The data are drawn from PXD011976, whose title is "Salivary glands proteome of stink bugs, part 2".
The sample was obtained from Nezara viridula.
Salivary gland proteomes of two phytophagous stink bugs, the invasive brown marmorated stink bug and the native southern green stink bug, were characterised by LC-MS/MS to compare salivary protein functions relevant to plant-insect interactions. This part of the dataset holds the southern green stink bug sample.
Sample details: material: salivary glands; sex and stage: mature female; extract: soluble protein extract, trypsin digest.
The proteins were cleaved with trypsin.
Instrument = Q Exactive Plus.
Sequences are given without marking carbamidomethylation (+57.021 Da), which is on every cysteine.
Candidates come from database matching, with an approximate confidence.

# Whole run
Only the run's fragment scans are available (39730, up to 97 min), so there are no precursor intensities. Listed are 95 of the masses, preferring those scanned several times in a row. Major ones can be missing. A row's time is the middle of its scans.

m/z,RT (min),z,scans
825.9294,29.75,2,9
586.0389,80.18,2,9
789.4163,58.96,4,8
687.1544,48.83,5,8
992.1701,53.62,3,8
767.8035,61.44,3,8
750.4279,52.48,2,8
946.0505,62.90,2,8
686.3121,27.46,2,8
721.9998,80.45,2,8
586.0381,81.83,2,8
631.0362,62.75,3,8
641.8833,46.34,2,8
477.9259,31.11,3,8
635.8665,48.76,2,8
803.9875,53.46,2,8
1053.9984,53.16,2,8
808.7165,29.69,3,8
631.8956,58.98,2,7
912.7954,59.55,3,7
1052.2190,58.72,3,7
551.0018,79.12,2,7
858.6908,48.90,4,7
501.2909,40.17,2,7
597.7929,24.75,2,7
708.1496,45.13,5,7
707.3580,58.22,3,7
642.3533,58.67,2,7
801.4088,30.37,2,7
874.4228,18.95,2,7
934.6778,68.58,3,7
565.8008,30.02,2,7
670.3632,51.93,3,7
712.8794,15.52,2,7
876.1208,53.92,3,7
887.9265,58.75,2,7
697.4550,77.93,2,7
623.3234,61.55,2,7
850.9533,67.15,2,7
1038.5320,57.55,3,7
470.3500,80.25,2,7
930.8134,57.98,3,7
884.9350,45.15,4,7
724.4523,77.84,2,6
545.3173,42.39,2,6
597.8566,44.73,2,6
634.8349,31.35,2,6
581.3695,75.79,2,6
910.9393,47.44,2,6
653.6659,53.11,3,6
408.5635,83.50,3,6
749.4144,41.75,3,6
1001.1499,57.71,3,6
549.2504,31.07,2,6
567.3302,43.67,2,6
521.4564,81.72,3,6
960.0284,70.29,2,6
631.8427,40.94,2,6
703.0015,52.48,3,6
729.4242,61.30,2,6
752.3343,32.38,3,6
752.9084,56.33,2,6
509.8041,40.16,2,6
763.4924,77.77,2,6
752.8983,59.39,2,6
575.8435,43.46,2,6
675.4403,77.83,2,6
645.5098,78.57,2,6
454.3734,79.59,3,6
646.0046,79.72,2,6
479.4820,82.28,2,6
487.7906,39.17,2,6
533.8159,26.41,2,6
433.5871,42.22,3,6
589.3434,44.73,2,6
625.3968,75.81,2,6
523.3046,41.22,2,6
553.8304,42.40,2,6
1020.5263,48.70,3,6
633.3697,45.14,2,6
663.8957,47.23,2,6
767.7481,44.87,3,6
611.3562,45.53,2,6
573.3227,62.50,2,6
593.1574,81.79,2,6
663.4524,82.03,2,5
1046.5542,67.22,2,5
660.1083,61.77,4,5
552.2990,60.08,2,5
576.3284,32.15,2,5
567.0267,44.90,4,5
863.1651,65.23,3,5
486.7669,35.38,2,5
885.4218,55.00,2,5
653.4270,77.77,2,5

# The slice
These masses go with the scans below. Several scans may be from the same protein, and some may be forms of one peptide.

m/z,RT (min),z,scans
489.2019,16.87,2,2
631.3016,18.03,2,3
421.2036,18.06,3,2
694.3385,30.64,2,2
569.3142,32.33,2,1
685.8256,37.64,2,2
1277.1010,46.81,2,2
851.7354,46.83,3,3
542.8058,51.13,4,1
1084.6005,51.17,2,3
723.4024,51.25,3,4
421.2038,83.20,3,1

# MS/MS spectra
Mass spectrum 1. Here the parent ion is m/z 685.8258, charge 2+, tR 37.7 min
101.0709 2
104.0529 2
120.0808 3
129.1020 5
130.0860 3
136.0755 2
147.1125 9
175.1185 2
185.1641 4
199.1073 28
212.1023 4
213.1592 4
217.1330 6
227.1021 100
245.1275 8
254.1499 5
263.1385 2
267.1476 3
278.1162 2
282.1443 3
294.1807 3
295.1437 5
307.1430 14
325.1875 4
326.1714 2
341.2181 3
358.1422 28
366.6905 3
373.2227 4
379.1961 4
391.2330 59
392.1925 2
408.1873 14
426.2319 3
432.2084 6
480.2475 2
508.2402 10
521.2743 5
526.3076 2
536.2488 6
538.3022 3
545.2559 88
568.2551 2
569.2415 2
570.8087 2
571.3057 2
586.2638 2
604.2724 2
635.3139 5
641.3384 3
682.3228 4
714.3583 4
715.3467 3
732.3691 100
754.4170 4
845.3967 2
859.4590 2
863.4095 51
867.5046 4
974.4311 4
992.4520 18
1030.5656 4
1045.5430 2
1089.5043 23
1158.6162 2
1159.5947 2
Putative peptide: [-17.0265]-QAVPEMPNLTCK
Match confidence: very high
Protein: Uncharacterized protein (NEZAVI_LOCUS12840, A0A9P0HKR0)
Annotated peaks:
ion	m/z
imm Q	101.0709
imm M	104.0529
y1-H2O	129.1020
y1-NH3	130.0860
y1	147.1125
internal PE-CO	199.1073
internal PN	212.1023
internal PE	227.1021
a3	254.1499
b3	282.1443
y2	307.1430
internal PNL	325.1875
internal VPE	326.1714
internal PEM	358.1422
y6++	366.6905
b4	379.1961
y3	408.1873
internal PNLT	426.2319
y7++	432.2084
a5	480.2475
b5	508.2402
y4	521.2743
y9-H2O++	536.2488
y9++	545.2559
internal PEMPN	569.2415
internal PNLTC	586.2638
y5	635.3139
internal PEMPNL	682.3228
y6-H2O	714.3583
y6-NH3	715.3467
y6	732.3691
y7-H2O	845.3967
y7	863.4095
y8	992.4520
y9	1089.5043

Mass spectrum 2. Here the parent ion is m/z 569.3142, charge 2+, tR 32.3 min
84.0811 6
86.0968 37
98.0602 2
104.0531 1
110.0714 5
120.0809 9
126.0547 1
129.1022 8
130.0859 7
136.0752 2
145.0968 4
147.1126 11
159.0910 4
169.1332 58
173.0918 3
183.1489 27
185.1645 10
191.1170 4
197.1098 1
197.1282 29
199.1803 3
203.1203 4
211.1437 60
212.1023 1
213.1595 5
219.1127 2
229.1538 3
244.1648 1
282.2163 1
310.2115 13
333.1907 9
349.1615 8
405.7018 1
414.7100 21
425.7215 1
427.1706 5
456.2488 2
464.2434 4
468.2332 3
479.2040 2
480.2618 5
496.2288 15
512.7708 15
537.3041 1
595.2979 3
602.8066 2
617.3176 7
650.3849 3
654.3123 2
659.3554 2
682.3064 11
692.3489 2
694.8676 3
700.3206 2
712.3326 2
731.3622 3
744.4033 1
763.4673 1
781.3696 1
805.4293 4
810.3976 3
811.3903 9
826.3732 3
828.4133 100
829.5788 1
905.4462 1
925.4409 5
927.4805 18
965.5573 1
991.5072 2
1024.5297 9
Putative peptide: LPVPNHFWK
Match confidence: very high
Protein: Uncharacterized protein (NEZAVI_LOCUS12840, A0A9P0HKR0)
Annotated peaks:
ion	m/z
imm K-NH3	84.0811
imm L/I	86.0968
imm H	110.0714
imm F	120.0809
y1-H2O	129.1022
y1-NH3	130.0859
y1	147.1126
imm W	159.0910
internal PV-CO	169.1332
a2	183.1489
internal PV	197.1282
b2	211.1437
internal PN	212.1023
a3	282.2163
b3	310.2115
y2	333.1907
internal PNH	349.1615
y6++	414.7100
y7++	464.2434
y3	480.2618
internal PNHF	496.2288
y8++	512.7708
y4	617.3176
internal PNHFW	682.3064
internal PVPNHF	692.3489
y5	731.3622
b7	805.4293
y6-NH3	811.3903
y6	828.4133
y7	927.4805
b8	991.5072
y8	1024.5297

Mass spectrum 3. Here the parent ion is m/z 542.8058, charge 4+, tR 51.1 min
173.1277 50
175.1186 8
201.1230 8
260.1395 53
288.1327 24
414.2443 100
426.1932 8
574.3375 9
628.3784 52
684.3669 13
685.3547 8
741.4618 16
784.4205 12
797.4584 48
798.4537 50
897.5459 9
Putative peptide: SLGADLQVVTGTEGVLTLPAAR
Match confidence: high
Protein: Uncharacterized protein (NEZAVI_LOCUS12840, A0A9P0HKR0)
Annotated peaks:
ion	m/z
a2	173.1277
y1	175.1186
b2	201.1230
y4	414.2443
b5-H2O	426.1932
y6	628.3784
b7	685.3547
y7	741.4618
b8	784.4205
y16-H2O++	797.4584
y9	897.5459

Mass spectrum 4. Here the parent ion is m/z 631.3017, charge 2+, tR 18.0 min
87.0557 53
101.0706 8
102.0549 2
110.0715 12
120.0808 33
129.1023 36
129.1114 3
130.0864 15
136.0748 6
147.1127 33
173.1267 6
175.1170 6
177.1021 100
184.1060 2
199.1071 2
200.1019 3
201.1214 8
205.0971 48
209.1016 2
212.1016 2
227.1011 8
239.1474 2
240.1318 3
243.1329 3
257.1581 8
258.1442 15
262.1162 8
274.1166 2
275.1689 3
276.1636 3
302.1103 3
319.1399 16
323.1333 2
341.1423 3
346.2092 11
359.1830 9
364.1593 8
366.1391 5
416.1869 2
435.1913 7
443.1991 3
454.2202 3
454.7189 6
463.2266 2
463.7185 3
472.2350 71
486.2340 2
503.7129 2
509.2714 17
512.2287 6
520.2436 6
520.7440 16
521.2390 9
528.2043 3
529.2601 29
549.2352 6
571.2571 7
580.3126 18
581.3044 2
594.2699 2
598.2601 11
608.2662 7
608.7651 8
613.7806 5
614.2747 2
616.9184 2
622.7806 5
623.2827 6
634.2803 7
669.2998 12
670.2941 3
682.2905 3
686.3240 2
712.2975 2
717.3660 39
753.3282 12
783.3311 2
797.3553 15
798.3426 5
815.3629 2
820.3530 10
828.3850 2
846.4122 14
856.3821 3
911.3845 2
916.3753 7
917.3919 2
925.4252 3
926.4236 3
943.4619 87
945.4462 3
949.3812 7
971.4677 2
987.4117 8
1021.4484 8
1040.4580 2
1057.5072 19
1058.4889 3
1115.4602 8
Putative peptide: GFNPEHAYAQK
Match confidence: very high
Protein: Uncharacterized protein (NEZAVI_LOCUS12840, A0A9P0HKR0)
Annotated peaks:
ion	m/z
imm N	87.0557
imm Q	101.0706
imm E	102.0549
imm H	110.0715
imm F	120.0808
y1-H2O	129.1023
y1-NH3	130.0864
imm Y	136.0748
y1	147.1127
a2	177.1021
internal NP-CO	184.1060
internal PE-CO	199.1071
internal AQ	200.1019
b2	205.0971
internal HA	209.1016
internal NP	212.1016
internal PE	227.1011
y2-H2O	257.1581
y2-NH3	258.1442
internal FN	262.1162
y2	275.1689
b3-NH3	302.1103
b3	319.1399
internal NPE-H2O	323.1333
internal NPE	341.1423
y3	346.2092
y6++	359.1830
internal PEH	364.1593
b4	416.1869
y8-H2O++	463.2266
y8-NH3++	463.7185
y8++	472.2350
y4	509.2714
y9-H2O++	520.2436
y9-NH3++	520.7440
b5-NH3	528.2043
y9++	529.2601
b10-H2O++	549.2352
y5	580.3126
y10-NH3++	594.2699
internal PEHAY	598.2601
precursor-NH3++	622.7806
precursor-NH3++ isotope	623.2827
internal PEHAYA	669.2998
b6	682.2905
y6	717.3660
b7	753.3282
y7-H2O	828.3850
y7	846.4122
y8-NH3	926.4236
y8	943.4619
y9	1057.5072

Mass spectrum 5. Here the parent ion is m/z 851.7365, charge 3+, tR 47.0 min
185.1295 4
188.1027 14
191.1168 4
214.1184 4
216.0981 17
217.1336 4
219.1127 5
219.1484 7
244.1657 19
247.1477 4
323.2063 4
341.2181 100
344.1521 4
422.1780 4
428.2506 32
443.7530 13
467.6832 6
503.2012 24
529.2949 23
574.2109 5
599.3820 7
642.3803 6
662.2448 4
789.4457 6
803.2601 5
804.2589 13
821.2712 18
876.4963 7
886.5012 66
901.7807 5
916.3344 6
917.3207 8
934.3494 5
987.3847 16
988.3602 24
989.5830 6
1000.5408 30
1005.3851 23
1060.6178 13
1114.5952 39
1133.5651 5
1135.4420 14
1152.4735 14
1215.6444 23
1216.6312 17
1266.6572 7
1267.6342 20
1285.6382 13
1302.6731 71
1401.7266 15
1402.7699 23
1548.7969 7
Putative peptide: NTQDDSCIAFVSTNNPFLTSPPK
Match confidence: very high
Protein: Uncharacterized protein (NEZAVI_LOCUS12840, A0A9P0HKR0)
Annotated peaks:
ion	m/z
internal IA	185.1295
a2	188.1027
internal AF-CO	191.1168
b2	216.0981
internal AF	219.1127
y2	244.1657
y3-H2O	323.2063
y3	341.2181
b3	344.1521
y4	428.2506
y8++	443.7530
y5	529.2949
b5	574.2109
y6	642.3803
y7	789.4457
b7-H2O	803.2601
b7-NH3	804.2589
b7	821.2712
y8	886.5012
b8-H2O	916.3344
b8-NH3	917.3207
b8	934.3494
b9-H2O	987.3847
b9-NH3	988.3602
y9	1000.5408
b9	1005.3851
y10	1114.5952
b10-NH3	1135.4420
b10	1152.4735
y11	1215.6444
y12-NH3	1285.6382
y12	1302.6731
y13	1401.7266
y14	1548.7969

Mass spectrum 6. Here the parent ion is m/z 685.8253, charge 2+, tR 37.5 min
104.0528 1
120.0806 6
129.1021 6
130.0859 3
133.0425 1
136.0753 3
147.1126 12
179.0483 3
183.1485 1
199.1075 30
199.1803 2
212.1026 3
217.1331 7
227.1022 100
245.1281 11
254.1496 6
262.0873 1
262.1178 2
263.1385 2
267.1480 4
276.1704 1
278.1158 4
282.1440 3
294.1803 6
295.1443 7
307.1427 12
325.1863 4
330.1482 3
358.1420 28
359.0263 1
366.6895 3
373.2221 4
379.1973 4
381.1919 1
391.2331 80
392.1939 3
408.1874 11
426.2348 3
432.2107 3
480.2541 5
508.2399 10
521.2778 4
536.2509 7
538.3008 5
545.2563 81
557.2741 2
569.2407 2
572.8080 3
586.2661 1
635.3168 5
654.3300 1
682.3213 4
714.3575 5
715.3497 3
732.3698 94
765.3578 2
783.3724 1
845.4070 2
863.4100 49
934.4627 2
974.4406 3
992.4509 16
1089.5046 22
The same precursor as scan 1 and at about the same time. Recurring here: scan 1's y5, y6, y6++, y7, y7++, y8, y9 and y9++.
Putative peptide: [-17.0265]-QAVPEMPNLTCK
Match confidence: very high
Protein: Uncharacterized protein (NEZAVI_LOCUS12840, A0A9P0HKR0)
Annotated peaks:
ion	m/z
imm M	104.0528
y1-H2O	129.1021
y1-NH3	130.0859
imm C(cam)	133.0425
y1	147.1126
internal PE-CO	199.1075
internal PN	212.1026
internal PE	227.1022
a3	254.1496
internal TC	262.0873
b3	282.1440
y2	307.1427
internal PNL	325.1863
internal PEM	358.1420
y6++	366.6895
b4	379.1973
y3	408.1874
internal PNLT	426.2348
y7++	432.2107
b5	508.2399
y4	521.2778
y9-H2O++	536.2509
y9++	545.2563
internal PEMPN	569.2407
internal PNLTC	586.2661
y5	635.3168
internal PEMPNL	682.3213
y6-H2O	714.3575
y6-NH3	715.3497
y6	732.3698
y7-H2O	845.4070
y7	863.4100
y8-H2O	974.4406
y8	992.4509
y9	1089.5046

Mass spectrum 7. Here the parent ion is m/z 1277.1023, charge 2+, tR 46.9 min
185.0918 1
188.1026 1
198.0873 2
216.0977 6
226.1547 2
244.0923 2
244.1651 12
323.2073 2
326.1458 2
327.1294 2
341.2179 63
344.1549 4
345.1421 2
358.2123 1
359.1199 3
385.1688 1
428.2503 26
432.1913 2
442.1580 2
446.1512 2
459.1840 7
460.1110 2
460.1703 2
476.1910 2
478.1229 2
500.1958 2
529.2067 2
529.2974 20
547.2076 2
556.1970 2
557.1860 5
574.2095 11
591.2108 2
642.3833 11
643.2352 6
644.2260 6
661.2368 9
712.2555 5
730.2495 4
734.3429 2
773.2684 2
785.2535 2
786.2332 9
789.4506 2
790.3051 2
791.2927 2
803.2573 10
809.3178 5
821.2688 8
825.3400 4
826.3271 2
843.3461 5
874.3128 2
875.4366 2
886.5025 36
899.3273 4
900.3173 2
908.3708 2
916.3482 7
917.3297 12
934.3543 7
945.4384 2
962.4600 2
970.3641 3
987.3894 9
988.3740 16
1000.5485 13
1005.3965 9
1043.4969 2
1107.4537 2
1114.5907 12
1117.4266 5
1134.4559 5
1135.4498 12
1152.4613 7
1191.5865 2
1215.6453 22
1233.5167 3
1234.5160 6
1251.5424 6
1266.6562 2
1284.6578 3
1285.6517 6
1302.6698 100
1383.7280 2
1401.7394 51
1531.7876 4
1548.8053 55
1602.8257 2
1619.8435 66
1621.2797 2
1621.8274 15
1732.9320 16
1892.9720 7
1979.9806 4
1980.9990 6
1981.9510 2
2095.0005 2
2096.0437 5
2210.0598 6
Same neutral mass as scan 5, at another charge and at about the same time. Recurring here: scan 5's y7, y8, y9, y10, y11, y12, y13 and y14.
Putative peptide: NTQDDSCIAFVSTNNPFLTSPPK
Match confidence: very high
Protein: Uncharacterized protein (NEZAVI_LOCUS12840, A0A9P0HKR0)
Annotated peaks:
ion	m/z
internal SP	185.0918
a2	188.1026
b2-H2O	198.0873
b2	216.0977
y2-H2O	226.1547
internal QD	244.0923
y2	244.1651
y3-H2O	323.2073
b3-H2O	326.1458
b3-NH3	327.1294
y3	341.2179
b3	344.1549
internal TQD	345.1421
internal PFL	358.2123
internal QDD	359.1199
y4	428.2503
internal SCIA	432.1913
b4-NH3	442.1580
internal QDDS	446.1512
b4	459.1840
internal TQDD	460.1703
internal DDSC	478.1229
y5	529.2974
b5-H2O	556.1970
b5-NH3	557.1860
b5	574.2095
y6	642.3833
b6-H2O	643.2352
b6	661.2368
y7	789.4506
b7-H2O	803.2573
b7	821.2688
y8	886.5025
b8-H2O	916.3482
b8-NH3	917.3297
b8	934.3543
b9-H2O	987.3894
b9-NH3	988.3740
y9	1000.5485
b9	1005.3965
y10	1114.5907
b10-H2O	1134.4559
b10	1152.4613
y11	1215.6453
b11-H2O	1233.5167
b11-NH3	1234.5160
b11	1251.5424
y12-H2O	1284.6578
y12-NH3	1285.6517
y12	1302.6698
y13-H2O	1383.7280
y13	1401.7394
y14-NH3	1531.7876
y14	1548.8053
y15-NH3	1602.8257
y15	1619.8435
y16	1732.9320
y17	1892.9720
y18	1979.9806
y18 isotope	1980.9990
y19	2095.0005
y20	2210.0598

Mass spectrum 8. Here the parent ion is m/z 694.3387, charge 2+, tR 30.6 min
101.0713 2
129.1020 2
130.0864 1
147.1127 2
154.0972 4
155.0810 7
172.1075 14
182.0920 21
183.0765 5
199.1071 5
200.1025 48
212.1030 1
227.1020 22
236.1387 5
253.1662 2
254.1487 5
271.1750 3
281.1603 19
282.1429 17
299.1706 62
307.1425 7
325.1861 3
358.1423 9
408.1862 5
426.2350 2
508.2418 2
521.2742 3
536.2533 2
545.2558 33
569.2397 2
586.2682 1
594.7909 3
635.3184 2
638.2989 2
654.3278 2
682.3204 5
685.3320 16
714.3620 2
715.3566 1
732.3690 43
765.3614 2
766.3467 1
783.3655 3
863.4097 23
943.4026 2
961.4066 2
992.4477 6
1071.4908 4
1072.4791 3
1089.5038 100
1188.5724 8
Compared with scan 1, the neutral mass is about 17.03 Da heavier. Shared peaks include scan 1's y3, y4, y5, y6, y7, y8, y9 and y9++. Shifted by that mass: that scan's b3 to 299.1706.
Putative peptide: QAVPEMPNLTCK
Match confidence: very high
Protein: Uncharacterized protein (NEZAVI_LOCUS12840, A0A9P0HKR0)
Annotated peaks:
ion	m/z
a1	101.0713
y1-H2O	129.1020
y1-NH3	130.0864
y1	147.1127
a2	172.1075
b2-H2O	182.0920
b2-NH3	183.0765
internal PE-CO	199.1071
b2	200.1025
internal PN	212.1030
internal PE	227.1020
a3	271.1750
b3-H2O	281.1603
b3-NH3	282.1429
b3	299.1706
y2	307.1425
internal PNL	325.1861
internal PEM	358.1423
y3	408.1862
internal PNLT	426.2350
b5-NH3	508.2418
y4	521.2742
y9-H2O++	536.2533
y9++	545.2558
internal PEMPN	569.2397
internal PNLTC	586.2682
y10++	594.7909
y5	635.3184
b6-H2O	638.2989
internal PEMPNL	682.3204
precursor-H2O++	685.3320
y6-H2O	714.3620
y6	732.3690
y7	863.4097
y8	992.4477
y9-H2O	1071.4908
y9-NH3	1072.4791
y9	1089.5038
y10	1188.5724

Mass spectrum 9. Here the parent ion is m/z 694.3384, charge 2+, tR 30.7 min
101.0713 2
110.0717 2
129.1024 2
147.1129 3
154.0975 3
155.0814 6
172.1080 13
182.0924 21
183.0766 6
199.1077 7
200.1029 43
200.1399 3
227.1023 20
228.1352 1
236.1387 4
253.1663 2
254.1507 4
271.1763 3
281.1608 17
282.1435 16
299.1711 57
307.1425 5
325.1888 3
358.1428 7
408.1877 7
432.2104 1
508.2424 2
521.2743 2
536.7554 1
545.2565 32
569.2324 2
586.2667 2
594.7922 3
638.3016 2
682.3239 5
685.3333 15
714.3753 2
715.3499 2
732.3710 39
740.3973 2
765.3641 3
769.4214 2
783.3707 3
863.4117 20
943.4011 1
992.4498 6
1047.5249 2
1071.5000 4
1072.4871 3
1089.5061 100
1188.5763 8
Same precursor as scan 8 and at about the same time. Shared peaks include that scan's y4, y6, y7, y8, y9, y9++, y10 and y10++.
Putative peptide: QAVPEMPNLTCK
Match confidence: very high
Protein: Uncharacterized protein (NEZAVI_LOCUS12840, A0A9P0HKR0)
Annotated peaks:
ion	m/z
a1	101.0713
y1-H2O	129.1024
y1	147.1129
a2	172.1080
b2-H2O	182.0924
b2-NH3	183.0766
internal PE-CO	199.1077
b2	200.1029
internal NL-CO	200.1399
internal PE	227.1023
internal NL	228.1352
a3	271.1763
b3-H2O	281.1608
b3-NH3	282.1435
b3	299.1711
y2	307.1425
internal PNL	325.1888
internal PEM	358.1428
y3	408.1877
y7++	432.2104
b5-NH3	508.2424
y4	521.2743
y9++	545.2565
internal PNLTC	586.2667
y10++	594.7922
b6-H2O	638.3016
internal PEMPNL	682.3239
precursor-H2O++	685.3333
y6-NH3	715.3499
y6	732.3710
y7	863.4117
y8	992.4498
y9-H2O	1071.5000
y9-NH3	1072.4871
y9	1089.5061
y10	1188.5763

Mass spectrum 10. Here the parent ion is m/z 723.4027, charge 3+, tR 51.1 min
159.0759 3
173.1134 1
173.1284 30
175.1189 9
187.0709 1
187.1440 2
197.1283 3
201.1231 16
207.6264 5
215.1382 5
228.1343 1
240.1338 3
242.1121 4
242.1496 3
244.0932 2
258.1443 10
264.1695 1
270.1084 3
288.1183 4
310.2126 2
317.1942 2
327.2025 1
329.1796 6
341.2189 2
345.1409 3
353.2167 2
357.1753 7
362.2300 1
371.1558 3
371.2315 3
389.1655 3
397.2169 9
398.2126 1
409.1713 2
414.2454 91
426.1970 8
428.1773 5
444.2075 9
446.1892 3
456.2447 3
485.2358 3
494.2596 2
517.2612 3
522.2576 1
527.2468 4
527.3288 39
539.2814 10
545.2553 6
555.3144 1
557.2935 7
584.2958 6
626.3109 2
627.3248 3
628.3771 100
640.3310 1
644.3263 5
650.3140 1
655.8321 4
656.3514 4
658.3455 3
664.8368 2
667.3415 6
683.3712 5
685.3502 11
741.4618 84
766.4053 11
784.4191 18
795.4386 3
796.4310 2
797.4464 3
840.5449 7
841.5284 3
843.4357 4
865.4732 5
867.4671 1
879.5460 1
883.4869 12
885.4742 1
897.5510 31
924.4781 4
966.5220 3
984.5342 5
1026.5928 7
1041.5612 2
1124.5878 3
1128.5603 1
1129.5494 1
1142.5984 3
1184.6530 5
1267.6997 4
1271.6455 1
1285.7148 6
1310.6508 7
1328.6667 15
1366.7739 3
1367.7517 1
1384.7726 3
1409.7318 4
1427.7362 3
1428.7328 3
The same neutral mass as scan 3, at another charge and at about the same time. The peaks in common include scan 3's b2, b7, b8, y1, y4, y6, y7 and y9.
Putative peptide: SLGADLQVVTGTEGVLTLPAAR
Match confidence: very high
Protein: Uncharacterized protein (NEZAVI_LOCUS12840, A0A9P0HKR0)
Annotated peaks:
ion	m/z
internal TG	159.0759
a2	173.1284
y1	175.1189
internal AD	187.0709
internal LT-CO	187.1440
internal LT-H2O	197.1283
b2	201.1231
y4++	207.6264
internal LT	215.1382
internal QV	228.1343
b3-H2O	240.1338
internal LQ	242.1496
internal GAD	244.0932
b3	258.1443
y5++	264.1695
internal GTE-H2O	270.1084
internal GTE	288.1183
y3	317.1942
internal QVV	327.2025
b4	329.1796
internal LQV	341.2189
internal GTEG	345.1409
internal LPAA	353.2167
internal DLQ	357.1753
y7-H2O++	362.2300
y7++	371.2315
internal TGTE	389.1655
y4-NH3	397.2169
y4	414.2454
b5-H2O	426.1970
b5	444.2075
internal DLQV	456.2447
y5	527.3288
b6-H2O	539.2814
y11-H2O++	555.3144
b6	557.2935
y6	628.3771
b7-H2O	667.3415
b7	685.3502
y7	741.4618
b8-H2O	766.4053
b8	784.4191
y16-H2O++	797.4464
b9-H2O	865.4732
y9-H2O	879.5460
b9	883.4869
y9	897.5510
b10-H2O	966.5220
b10	984.5342
y10	1026.5928
b11	1041.5612
b12-H2O	1124.5878
b12	1142.5984
y12	1184.6530
y13-H2O	1267.6997
b13	1271.6455
y13	1285.7148
b14-H2O	1310.6508
b14	1328.6667
y14-H2O	1366.7739
y14-NH3	1367.7517
y14	1384.7726
b15-H2O	1409.7318
b15	1427.7362
b15 isotope	1428.7328

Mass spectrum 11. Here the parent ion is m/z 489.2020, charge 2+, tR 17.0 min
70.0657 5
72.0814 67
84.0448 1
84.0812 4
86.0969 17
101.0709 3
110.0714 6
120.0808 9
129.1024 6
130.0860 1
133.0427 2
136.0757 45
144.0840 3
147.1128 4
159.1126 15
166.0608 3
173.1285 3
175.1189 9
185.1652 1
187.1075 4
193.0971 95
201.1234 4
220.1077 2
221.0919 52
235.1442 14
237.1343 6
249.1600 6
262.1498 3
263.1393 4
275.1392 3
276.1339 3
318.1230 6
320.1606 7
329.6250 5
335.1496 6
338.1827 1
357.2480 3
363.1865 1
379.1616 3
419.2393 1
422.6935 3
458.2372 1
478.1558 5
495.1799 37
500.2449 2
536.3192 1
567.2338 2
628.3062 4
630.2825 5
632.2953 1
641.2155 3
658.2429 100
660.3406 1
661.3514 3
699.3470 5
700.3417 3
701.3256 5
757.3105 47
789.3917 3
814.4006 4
Putative peptide: GYVYCCR
Match confidence: very high
Protein: Uncharacterized protein (NEZAVI_LOCUS12840, A0A9P0HKR0)
Annotated peaks:
ion	m/z
imm V	72.0814
imm C(cam)	133.0427
imm Y	136.0757
y1	175.1189
a2	193.0971
b2	221.0919
internal YV-CO	235.1442
internal YV	263.1393
y2-NH3	318.1230
b3	320.1606
y4++	329.6250
y2	335.1496
y5++	379.1616
y3-NH3	478.1558
y3	495.1799
y4-NH3	641.2155
y4	658.2429
y5	757.3105

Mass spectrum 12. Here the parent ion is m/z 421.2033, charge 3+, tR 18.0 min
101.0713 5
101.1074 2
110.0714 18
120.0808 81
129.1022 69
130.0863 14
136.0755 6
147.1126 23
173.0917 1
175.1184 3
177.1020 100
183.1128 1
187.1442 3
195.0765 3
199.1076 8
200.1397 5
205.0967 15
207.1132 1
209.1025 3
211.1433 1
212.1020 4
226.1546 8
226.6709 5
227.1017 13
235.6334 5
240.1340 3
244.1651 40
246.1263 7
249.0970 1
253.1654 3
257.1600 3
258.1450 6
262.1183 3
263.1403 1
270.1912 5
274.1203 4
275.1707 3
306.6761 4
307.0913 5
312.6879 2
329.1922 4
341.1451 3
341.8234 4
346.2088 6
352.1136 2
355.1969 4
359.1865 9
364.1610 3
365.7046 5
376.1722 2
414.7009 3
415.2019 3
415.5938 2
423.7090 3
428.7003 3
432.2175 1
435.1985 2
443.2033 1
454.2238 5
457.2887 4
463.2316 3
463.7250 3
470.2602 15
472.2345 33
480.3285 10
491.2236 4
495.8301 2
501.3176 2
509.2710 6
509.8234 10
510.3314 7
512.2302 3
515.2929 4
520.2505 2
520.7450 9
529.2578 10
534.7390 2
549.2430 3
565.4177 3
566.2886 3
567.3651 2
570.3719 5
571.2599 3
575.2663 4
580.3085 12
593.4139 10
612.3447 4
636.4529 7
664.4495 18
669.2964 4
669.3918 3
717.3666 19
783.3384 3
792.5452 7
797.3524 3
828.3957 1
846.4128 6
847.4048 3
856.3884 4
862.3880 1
The same neutral mass as scan 4, at another charge and at about the same time. Shared peaks include scan 4's y3, y4, y5, y6, y6++, y7, y8++ and y9++.
Putative peptide: GFNPEHAYAQK
Match confidence: very high
Protein: Uncharacterized protein (NEZAVI_LOCUS12840, A0A9P0HKR0)
Annotated peaks:
ion	m/z
imm Q	101.0713
imm K	101.1074
imm H	110.0714
imm F	120.0808
y1-H2O	129.1022
y1-NH3	130.0863
imm Y	136.0755
y1	147.1126
a2	177.1020
internal PE-CO	199.1076
b2	205.0967
internal HA	209.1025
internal NP	212.1020
internal PE	227.1017
y2-H2O	257.1600
y2-NH3	258.1450
internal FN	262.1183
y2	275.1707
internal NPE	341.1451
y3	346.2088
y6++	359.1865
internal PEH	364.1610
y7-H2O++	414.7009
precursor-H2O+++	415.2019
y7++	423.7090
internal PEHA	435.1985
internal HAYA	443.2033
y8-H2O++	463.2316
y8-NH3++	463.7250
y8++	472.2345
y4	509.2710
y9-H2O++	520.2505
y9-NH3++	520.7450
y9++	529.2578
b10-H2O++	549.2430
y5	580.3085
internal PEHAYA	669.2964
y6	717.3666
y7-H2O	828.3957
y7	846.4128

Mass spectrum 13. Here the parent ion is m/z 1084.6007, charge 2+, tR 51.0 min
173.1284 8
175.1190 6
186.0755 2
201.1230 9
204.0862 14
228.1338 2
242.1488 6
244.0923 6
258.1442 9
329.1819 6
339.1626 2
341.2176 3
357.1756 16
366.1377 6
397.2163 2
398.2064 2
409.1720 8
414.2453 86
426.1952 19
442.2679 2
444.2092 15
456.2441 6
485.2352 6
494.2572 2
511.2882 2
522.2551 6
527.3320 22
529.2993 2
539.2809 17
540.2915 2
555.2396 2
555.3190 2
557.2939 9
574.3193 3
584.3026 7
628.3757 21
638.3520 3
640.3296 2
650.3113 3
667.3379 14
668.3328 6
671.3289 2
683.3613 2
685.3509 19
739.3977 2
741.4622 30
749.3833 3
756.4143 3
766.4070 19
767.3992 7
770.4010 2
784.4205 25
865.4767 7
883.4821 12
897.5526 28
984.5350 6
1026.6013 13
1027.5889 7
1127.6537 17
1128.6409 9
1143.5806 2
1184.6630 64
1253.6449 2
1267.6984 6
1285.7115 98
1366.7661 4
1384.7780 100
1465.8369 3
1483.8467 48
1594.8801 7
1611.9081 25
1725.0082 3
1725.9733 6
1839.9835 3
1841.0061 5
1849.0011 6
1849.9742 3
Same neutral mass as scan 10, in a different charge state and at about the same time. The peaks in common include that scan's y5, y6, y7, y9, y10, y12, y13 and y14.
Putative peptide: SLGADLQVVTGTEGVLTLPAAR
Match confidence: very high
Protein: Uncharacterized protein (NEZAVI_LOCUS12840, A0A9P0HKR0)
Annotated peaks:
ion	m/z
a2	173.1284
y1	175.1190
b2	201.1230
internal QV	228.1338
internal LQ	242.1488
internal GAD	244.0923
b3	258.1442
b4	329.1819
internal LQV	341.2176
internal DLQ	357.1756
y4-NH3	397.2163
y4	414.2453
b5-H2O	426.1952
b5	444.2092
internal DLQV	456.2441
y5	527.3320
a6	529.2993
b6-H2O	539.2809
y11-H2O++	555.3190
b6	557.2939
y6	628.3757
b7-H2O	667.3379
b7	685.3509
y7	741.4622
b8-H2O	766.4070
b8-NH3	767.3992
b8	784.4205
b9-H2O	865.4767
b9	883.4821
y9	897.5526
b10	984.5350
y10	1026.6013
y12	1184.6630
b13-H2O	1253.6449
y13-H2O	1267.6984
y13	1285.7115
y14-H2O	1366.7661
y14	1384.7780
y15-H2O	1465.8369
y15	1483.8467
y16-NH3	1594.8801
y16	1611.9081

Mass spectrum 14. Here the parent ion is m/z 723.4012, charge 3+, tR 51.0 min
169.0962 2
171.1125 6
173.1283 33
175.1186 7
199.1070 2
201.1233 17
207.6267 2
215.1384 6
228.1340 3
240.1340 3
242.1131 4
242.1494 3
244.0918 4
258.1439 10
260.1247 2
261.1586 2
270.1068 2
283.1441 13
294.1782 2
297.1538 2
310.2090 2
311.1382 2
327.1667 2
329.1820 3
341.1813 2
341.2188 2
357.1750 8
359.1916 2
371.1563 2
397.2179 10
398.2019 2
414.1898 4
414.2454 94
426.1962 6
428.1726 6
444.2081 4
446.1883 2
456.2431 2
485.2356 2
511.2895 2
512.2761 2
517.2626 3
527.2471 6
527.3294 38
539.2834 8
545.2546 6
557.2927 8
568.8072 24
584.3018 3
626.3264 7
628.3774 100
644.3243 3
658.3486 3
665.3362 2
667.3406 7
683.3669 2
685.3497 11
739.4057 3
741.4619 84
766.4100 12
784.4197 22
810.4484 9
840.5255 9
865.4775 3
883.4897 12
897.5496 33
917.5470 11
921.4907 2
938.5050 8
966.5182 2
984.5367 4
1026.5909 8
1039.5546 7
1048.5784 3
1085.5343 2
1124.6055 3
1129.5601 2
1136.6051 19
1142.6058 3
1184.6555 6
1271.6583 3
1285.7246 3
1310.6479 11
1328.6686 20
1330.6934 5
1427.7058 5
The same precursor as scan 10 and at about the same time. The peaks in common include that scan's y4, y4++, y5, y6, y7, y9, y10 and y12.
Putative peptide: SLGADLQVVTGTEGVLTLPAAR
Match confidence: very high
Protein: Uncharacterized protein (NEZAVI_LOCUS12840, A0A9P0HKR0)
Annotated peaks:
ion	m/z
internal PA	169.0962
internal LG	171.1125
a2	173.1283
y1	175.1186
b2	201.1233
y4++	207.6267
internal LT	215.1384
internal QV	228.1340
b3-H2O	240.1340
internal TGT-H2O	242.1131
internal LQ	242.1494
internal GAD	244.0918
b3	258.1439
internal TGT	260.1247
b4	329.1820
internal LQV	341.2188
internal DLQ	357.1750
internal VTGT	359.1916
y4-NH3	397.2179
y4	414.2454
b5-H2O	426.1962
b5	444.2081
internal DLQV	456.2431
y5	527.3294
b6-H2O	539.2834
b6	557.2927
y6	628.3774
b7-H2O	667.3406
b7	685.3497
y7	741.4619
b8-H2O	766.4100
b8	784.4197
y8	840.5255
b9-H2O	865.4775
b9	883.4897
y9	897.5496
b10-H2O	966.5182
b10	984.5367
y10	1026.5909
b12	1142.6058
y12	1184.6555
b13	1271.6583
b14-H2O	1310.6479
b14	1328.6686

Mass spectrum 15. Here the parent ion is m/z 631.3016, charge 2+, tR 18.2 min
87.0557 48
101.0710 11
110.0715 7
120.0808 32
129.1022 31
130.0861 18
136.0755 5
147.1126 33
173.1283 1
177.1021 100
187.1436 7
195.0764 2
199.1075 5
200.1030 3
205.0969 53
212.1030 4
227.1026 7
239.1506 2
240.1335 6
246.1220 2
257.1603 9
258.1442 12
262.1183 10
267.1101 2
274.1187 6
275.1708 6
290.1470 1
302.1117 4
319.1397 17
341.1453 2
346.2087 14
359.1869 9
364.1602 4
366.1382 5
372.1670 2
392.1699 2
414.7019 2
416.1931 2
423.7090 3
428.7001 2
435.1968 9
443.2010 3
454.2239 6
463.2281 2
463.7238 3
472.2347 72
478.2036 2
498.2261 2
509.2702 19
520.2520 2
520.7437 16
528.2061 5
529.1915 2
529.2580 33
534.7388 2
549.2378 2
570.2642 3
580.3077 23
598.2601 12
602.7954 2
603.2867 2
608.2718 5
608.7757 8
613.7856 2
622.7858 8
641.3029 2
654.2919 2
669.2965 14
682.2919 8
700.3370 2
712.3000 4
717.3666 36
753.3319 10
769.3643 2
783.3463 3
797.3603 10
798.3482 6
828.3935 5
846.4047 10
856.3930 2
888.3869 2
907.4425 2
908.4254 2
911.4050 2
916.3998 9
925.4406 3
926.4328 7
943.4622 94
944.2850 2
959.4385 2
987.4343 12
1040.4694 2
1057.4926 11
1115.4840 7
Same precursor as scan 4 and at about the same time. Shared peaks include scan 4's y5, y6, y6++, y7, y8, y8++, y9 and y9++.
Putative peptide: GFNPEHAYAQK
Match confidence: very high
Protein: Uncharacterized protein (NEZAVI_LOCUS12840, A0A9P0HKR0)
Annotated peaks:
ion	m/z
imm N	87.0557
imm Q	101.0710
imm H	110.0715
imm F	120.0808
y1-H2O	129.1022
y1-NH3	130.0861
imm Y	136.0755
y1	147.1126
a2	177.1021
internal PE-CO	199.1075
internal AQ	200.1030
b2	205.0969
internal NP	212.1030
internal PE	227.1026
y2-H2O	257.1603
y2-NH3	258.1442
internal FN	262.1183
internal EH	267.1101
y2	275.1708
b3-NH3	302.1117
b3	319.1397
internal NPE	341.1453
y3	346.2087
y6++	359.1869
internal PEH	364.1602
internal HAY	372.1670
y7-H2O++	414.7019
b4	416.1931
y7++	423.7090
internal PEHA	435.1968
internal HAYA	443.2010
y8-H2O++	463.2281
y8-NH3++	463.7238
y8++	472.2347
internal NPEH	478.2036
y4	509.2702
y9-H2O++	520.2520
y9-NH3++	520.7437
b5-NH3	528.2061
y9++	529.2580
b10-H2O++	549.2378
y5	580.3077
internal PEHAY	598.2601
y10++	602.7954
precursor-NH3++	622.7858
internal PEHAYA	669.2965
b6	682.2919
y6-NH3	700.3370
y6	717.3666
b7	753.3319
y7-H2O	828.3935
y7	846.4047
b8	916.3998
y8-H2O	925.4406
y8-NH3	926.4328
y8	943.4622
a9	959.4385
b9	987.4343
y9-NH3	1040.4694
y9	1057.4926
b10	1115.4840

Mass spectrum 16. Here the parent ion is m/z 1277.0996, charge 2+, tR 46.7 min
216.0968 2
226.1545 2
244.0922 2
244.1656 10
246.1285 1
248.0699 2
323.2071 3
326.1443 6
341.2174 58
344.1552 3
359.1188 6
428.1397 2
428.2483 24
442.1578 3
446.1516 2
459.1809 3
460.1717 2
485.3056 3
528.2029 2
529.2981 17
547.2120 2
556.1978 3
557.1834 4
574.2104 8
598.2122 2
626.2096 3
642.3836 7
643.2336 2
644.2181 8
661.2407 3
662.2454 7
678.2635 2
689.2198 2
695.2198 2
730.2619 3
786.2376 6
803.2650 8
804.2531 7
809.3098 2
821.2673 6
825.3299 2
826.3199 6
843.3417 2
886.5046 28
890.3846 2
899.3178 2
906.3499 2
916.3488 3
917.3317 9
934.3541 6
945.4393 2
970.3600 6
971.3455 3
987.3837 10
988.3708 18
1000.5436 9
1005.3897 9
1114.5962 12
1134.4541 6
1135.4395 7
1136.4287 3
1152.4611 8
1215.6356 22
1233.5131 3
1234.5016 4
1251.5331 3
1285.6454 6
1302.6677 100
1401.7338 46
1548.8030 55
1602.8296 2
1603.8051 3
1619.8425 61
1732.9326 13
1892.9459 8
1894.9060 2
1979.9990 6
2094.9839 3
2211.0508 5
The same neutral mass as scan 5, in a different charge state and at about the same time. Shared peaks include scan 5's y6, y8, y9, y10, y11, y12, y13 and y14.
Putative peptide: NTQDDSCIAFVSTNNPFLTSPPK
Match confidence: very high
Protein: Uncharacterized protein (NEZAVI_LOCUS12840, A0A9P0HKR0)
Annotated peaks:
ion	m/z
b2	216.0968
y2-H2O	226.1545
internal QD	244.0922
y2	244.1656
internal SC	248.0699
y3-H2O	323.2071
b3-H2O	326.1443
y3	341.2174
b3	344.1552
internal QDD	359.1188
y4	428.2483
b4-NH3	442.1578
internal QDDS	446.1516
b4	459.1809
y5	529.2981
b5-H2O	556.1978
b5-NH3	557.1834
b5	574.2104
y6	642.3836
b6-H2O	643.2336
b6-NH3	644.2181
b6	661.2407
b7-H2O	803.2650
b7-NH3	804.2531
b7	821.2673
y8	886.5046
b8-H2O	916.3488
b8-NH3	917.3317
b8	934.3541
b9-H2O	987.3837
b9-NH3	988.3708
y9	1000.5436
b9	1005.3897
y10	1114.5962
b10-H2O	1134.4541
b10-NH3	1135.4395
b10	1152.4611
y11	1215.6356
b11-H2O	1233.5131
b11-NH3	1234.5016
b11	1251.5331
y12-NH3	1285.6454
y12	1302.6677
y13	1401.7338
y14	1548.8030
y15-NH3	1602.8296
y15	1619.8425
y16	1732.9326
y17	1892.9459
y18	1979.9990

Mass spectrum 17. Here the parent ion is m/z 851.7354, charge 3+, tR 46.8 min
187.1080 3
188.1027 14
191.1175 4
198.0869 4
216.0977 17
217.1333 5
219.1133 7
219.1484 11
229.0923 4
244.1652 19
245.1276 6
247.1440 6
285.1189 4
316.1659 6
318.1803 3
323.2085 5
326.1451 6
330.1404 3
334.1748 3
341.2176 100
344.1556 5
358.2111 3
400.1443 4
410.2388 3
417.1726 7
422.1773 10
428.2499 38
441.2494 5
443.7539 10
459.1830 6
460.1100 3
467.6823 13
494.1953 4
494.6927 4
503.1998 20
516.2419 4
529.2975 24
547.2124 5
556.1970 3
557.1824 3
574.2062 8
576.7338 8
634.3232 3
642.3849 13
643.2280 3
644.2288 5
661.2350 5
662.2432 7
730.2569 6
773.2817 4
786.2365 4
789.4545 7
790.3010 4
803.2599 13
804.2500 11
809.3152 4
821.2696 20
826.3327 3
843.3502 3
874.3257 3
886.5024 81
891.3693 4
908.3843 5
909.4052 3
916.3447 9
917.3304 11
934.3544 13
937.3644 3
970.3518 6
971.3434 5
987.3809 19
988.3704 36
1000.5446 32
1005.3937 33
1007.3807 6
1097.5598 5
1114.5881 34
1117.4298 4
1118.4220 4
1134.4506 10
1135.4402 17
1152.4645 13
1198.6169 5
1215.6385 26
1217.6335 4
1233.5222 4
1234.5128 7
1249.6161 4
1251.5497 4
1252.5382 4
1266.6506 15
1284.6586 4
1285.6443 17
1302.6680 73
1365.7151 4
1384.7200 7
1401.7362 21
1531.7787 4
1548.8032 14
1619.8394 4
The same neutral mass as scan 16, in a different charge state and at about the same time. Shared peaks include scan 16's y8, y9, y10, y11, y12, y13, y14 and y15.
Putative peptide: NTQDDSCIAFVSTNNPFLTSPPK
Match confidence: very high
Protein: Uncharacterized protein (NEZAVI_LOCUS12840, A0A9P0HKR0)
Annotated peaks:
ion	m/z
internal VS	187.1080
a2	188.1027
internal AF-CO	191.1175
b2-H2O	198.0869
b2	216.0977
internal PF-CO	217.1333
internal AF	219.1133
internal FV-CO	219.1484
internal NN	229.0923
y2	244.1652
internal PF	245.1276
internal FV	247.1440
internal FVS-H2O	316.1659
internal AFV	318.1803
y3-H2O	323.2085
b3-H2O	326.1451
internal TNN	330.1404
internal FVS	334.1748
y3	341.2176
b3	344.1556
internal PFL	358.2111
y4-H2O	410.2388
internal STNN	417.1726
y4	428.2499
y8++	443.7539
b4	459.1830
y5	529.2975
b5-H2O	556.1970
b5-NH3	557.1824
b5	574.2062
y6	642.3849
b6-H2O	643.2280
b6	661.2350
y7	789.4545
b7-H2O	803.2599
b7-NH3	804.2500
b7	821.2696
y8	886.5024
b8-H2O	916.3447
b8-NH3	917.3304
b8	934.3544
b9-H2O	987.3809
b9-NH3	988.3704
y9	1000.5446
b9	1005.3937
y10-NH3	1097.5598
y10	1114.5881
b10-H2O	1134.4506
b10-NH3	1135.4402
b10	1152.4645
y11-NH3	1198.6169
y11	1215.6385
b11-H2O	1233.5222
b11-NH3	1234.5128
y12-H2O	1284.6586
y12-NH3	1285.6443
y12	1302.6680
y13-NH3	1384.7200
y13	1401.7362
y14-NH3	1531.7787
y14	1548.8032
y15	1619.8394

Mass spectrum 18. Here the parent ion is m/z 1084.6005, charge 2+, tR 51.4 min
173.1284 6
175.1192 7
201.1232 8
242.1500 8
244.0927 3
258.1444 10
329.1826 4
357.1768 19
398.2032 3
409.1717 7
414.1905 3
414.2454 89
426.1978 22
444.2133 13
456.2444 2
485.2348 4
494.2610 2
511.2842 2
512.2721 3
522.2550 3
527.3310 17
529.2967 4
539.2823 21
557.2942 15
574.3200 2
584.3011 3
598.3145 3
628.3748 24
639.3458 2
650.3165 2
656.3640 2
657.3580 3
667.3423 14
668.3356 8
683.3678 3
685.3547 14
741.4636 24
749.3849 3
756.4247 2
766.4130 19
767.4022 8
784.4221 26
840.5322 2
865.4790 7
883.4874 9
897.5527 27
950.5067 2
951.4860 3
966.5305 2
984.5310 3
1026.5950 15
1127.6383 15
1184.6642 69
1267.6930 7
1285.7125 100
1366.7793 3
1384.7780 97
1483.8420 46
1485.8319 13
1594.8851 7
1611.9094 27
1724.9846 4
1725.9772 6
Same neutral mass as scan 10, at another charge and at about the same time. Recurring here: scan 10's y5, y6, y7, y9, y10, y12, y13 and y14.
Putative peptide: SLGADLQVVTGTEGVLTLPAAR
Match confidence: very high
Protein: Uncharacterized protein (NEZAVI_LOCUS12840, A0A9P0HKR0)
Annotated peaks:
ion	m/z
a2	173.1284
y1	175.1192
b2	201.1232
internal LQ	242.1500
internal GAD	244.0927
b3	258.1444
b4	329.1826
internal DLQ	357.1768
y4	414.2454
b5-H2O	426.1978
b5	444.2133
internal DLQV	456.2444
y5	527.3310
a6	529.2967
b6-H2O	539.2823
b6	557.2942
y6	628.3748
a7	657.3580
b7-H2O	667.3423
b7	685.3547
y7	741.4636
a8	756.4247
b8-H2O	766.4130
b8-NH3	767.4022
b8	784.4221
y8	840.5322
b9-H2O	865.4790
b9	883.4874
y9	897.5527
b10-H2O	966.5305
b10	984.5310
y10	1026.5950
y11	1127.6383
y12	1184.6642
y13-H2O	1267.6930
y13	1285.7125
y14-H2O	1366.7793
y14	1384.7780
y15	1483.8420
y16-NH3	1594.8851
y16	1611.9094
y17	1724.9846
y17 isotope	1725.9772

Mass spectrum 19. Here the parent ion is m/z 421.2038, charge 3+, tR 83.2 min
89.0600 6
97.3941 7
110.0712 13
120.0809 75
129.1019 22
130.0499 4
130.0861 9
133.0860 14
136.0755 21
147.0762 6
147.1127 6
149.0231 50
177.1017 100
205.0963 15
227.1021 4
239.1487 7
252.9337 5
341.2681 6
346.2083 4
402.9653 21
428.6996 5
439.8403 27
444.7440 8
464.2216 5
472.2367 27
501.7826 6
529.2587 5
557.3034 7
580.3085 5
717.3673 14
Same neutral mass as scan 4, at another charge, but 65 min later. Shared peaks include scan 4's b2, y1, y3, y5, y6, y8++ and y9++.
Putative peptide: GFNPEHAYAQK
Match confidence: very high
Protein: Uncharacterized protein (NEZAVI_LOCUS12840, A0A9P0HKR0)
Annotated peaks:
ion	m/z
imm H	110.0712
imm F	120.0809
y1-H2O	129.1019
y1-NH3	130.0861
imm Y	136.0755
y1	147.1127
a2	177.1017
b2	205.0963
internal PE	227.1021
y3	346.2083
y8++	472.2367
y9++	529.2587
y5	580.3085
y6	717.3673

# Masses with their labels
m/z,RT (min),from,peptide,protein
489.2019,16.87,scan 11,GYVYCCR,Uncharacterized protein (A0A9P0HKR0)
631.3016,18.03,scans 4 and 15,GFNPEHAYAQK,Uncharacterized protein (A0A9P0HKR0)
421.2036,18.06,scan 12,GFNPEHAYAQK,Uncharacterized protein (A0A9P0HKR0)
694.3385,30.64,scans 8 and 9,QAVPEMPNLTCK,Uncharacterized protein (A0A9P0HKR0)
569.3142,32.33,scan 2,LPVPNHFWK,Uncharacterized protein (A0A9P0HKR0)
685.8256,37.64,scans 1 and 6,[-17.0265]-QAVPEMPNLTCK,Uncharacterized protein (A0A9P0HKR0)
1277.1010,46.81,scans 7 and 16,NTQDDSCIAFVSTNNPFLTSPPK,Uncharacterized protein (A0A9P0HKR0)
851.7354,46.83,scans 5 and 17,NTQDDSCIAFVSTNNPFLTSPPK,Uncharacterized protein (A0A9P0HKR0)
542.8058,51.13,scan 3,SLGADLQVVTGTEGVLTLPAAR,Uncharacterized protein (A0A9P0HKR0)
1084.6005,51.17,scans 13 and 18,SLGADLQVVTGTEGVLTLPAAR,Uncharacterized protein (A0A9P0HKR0)
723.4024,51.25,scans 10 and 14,SLGADLQVVTGTEGVLTLPAAR,Uncharacterized protein (A0A9P0HKR0)
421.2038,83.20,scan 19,GFNPEHAYAQK,Uncharacterized protein (A0A9P0HKR0)

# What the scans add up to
- Scans 1, 2, 3, 4, 5, 6, 7, 8, 9, 10, 11, 12, 13, 14, 15, 16, 17, 18 and 19: 6 peptides of Uncharacterized protein (NEZAVI_LOCUS12840, A0A9P0HKR0). These scans cover residues 204-214, 292-313, 325-333, 337-359, 381-387 and 393-404 of its 411 residues.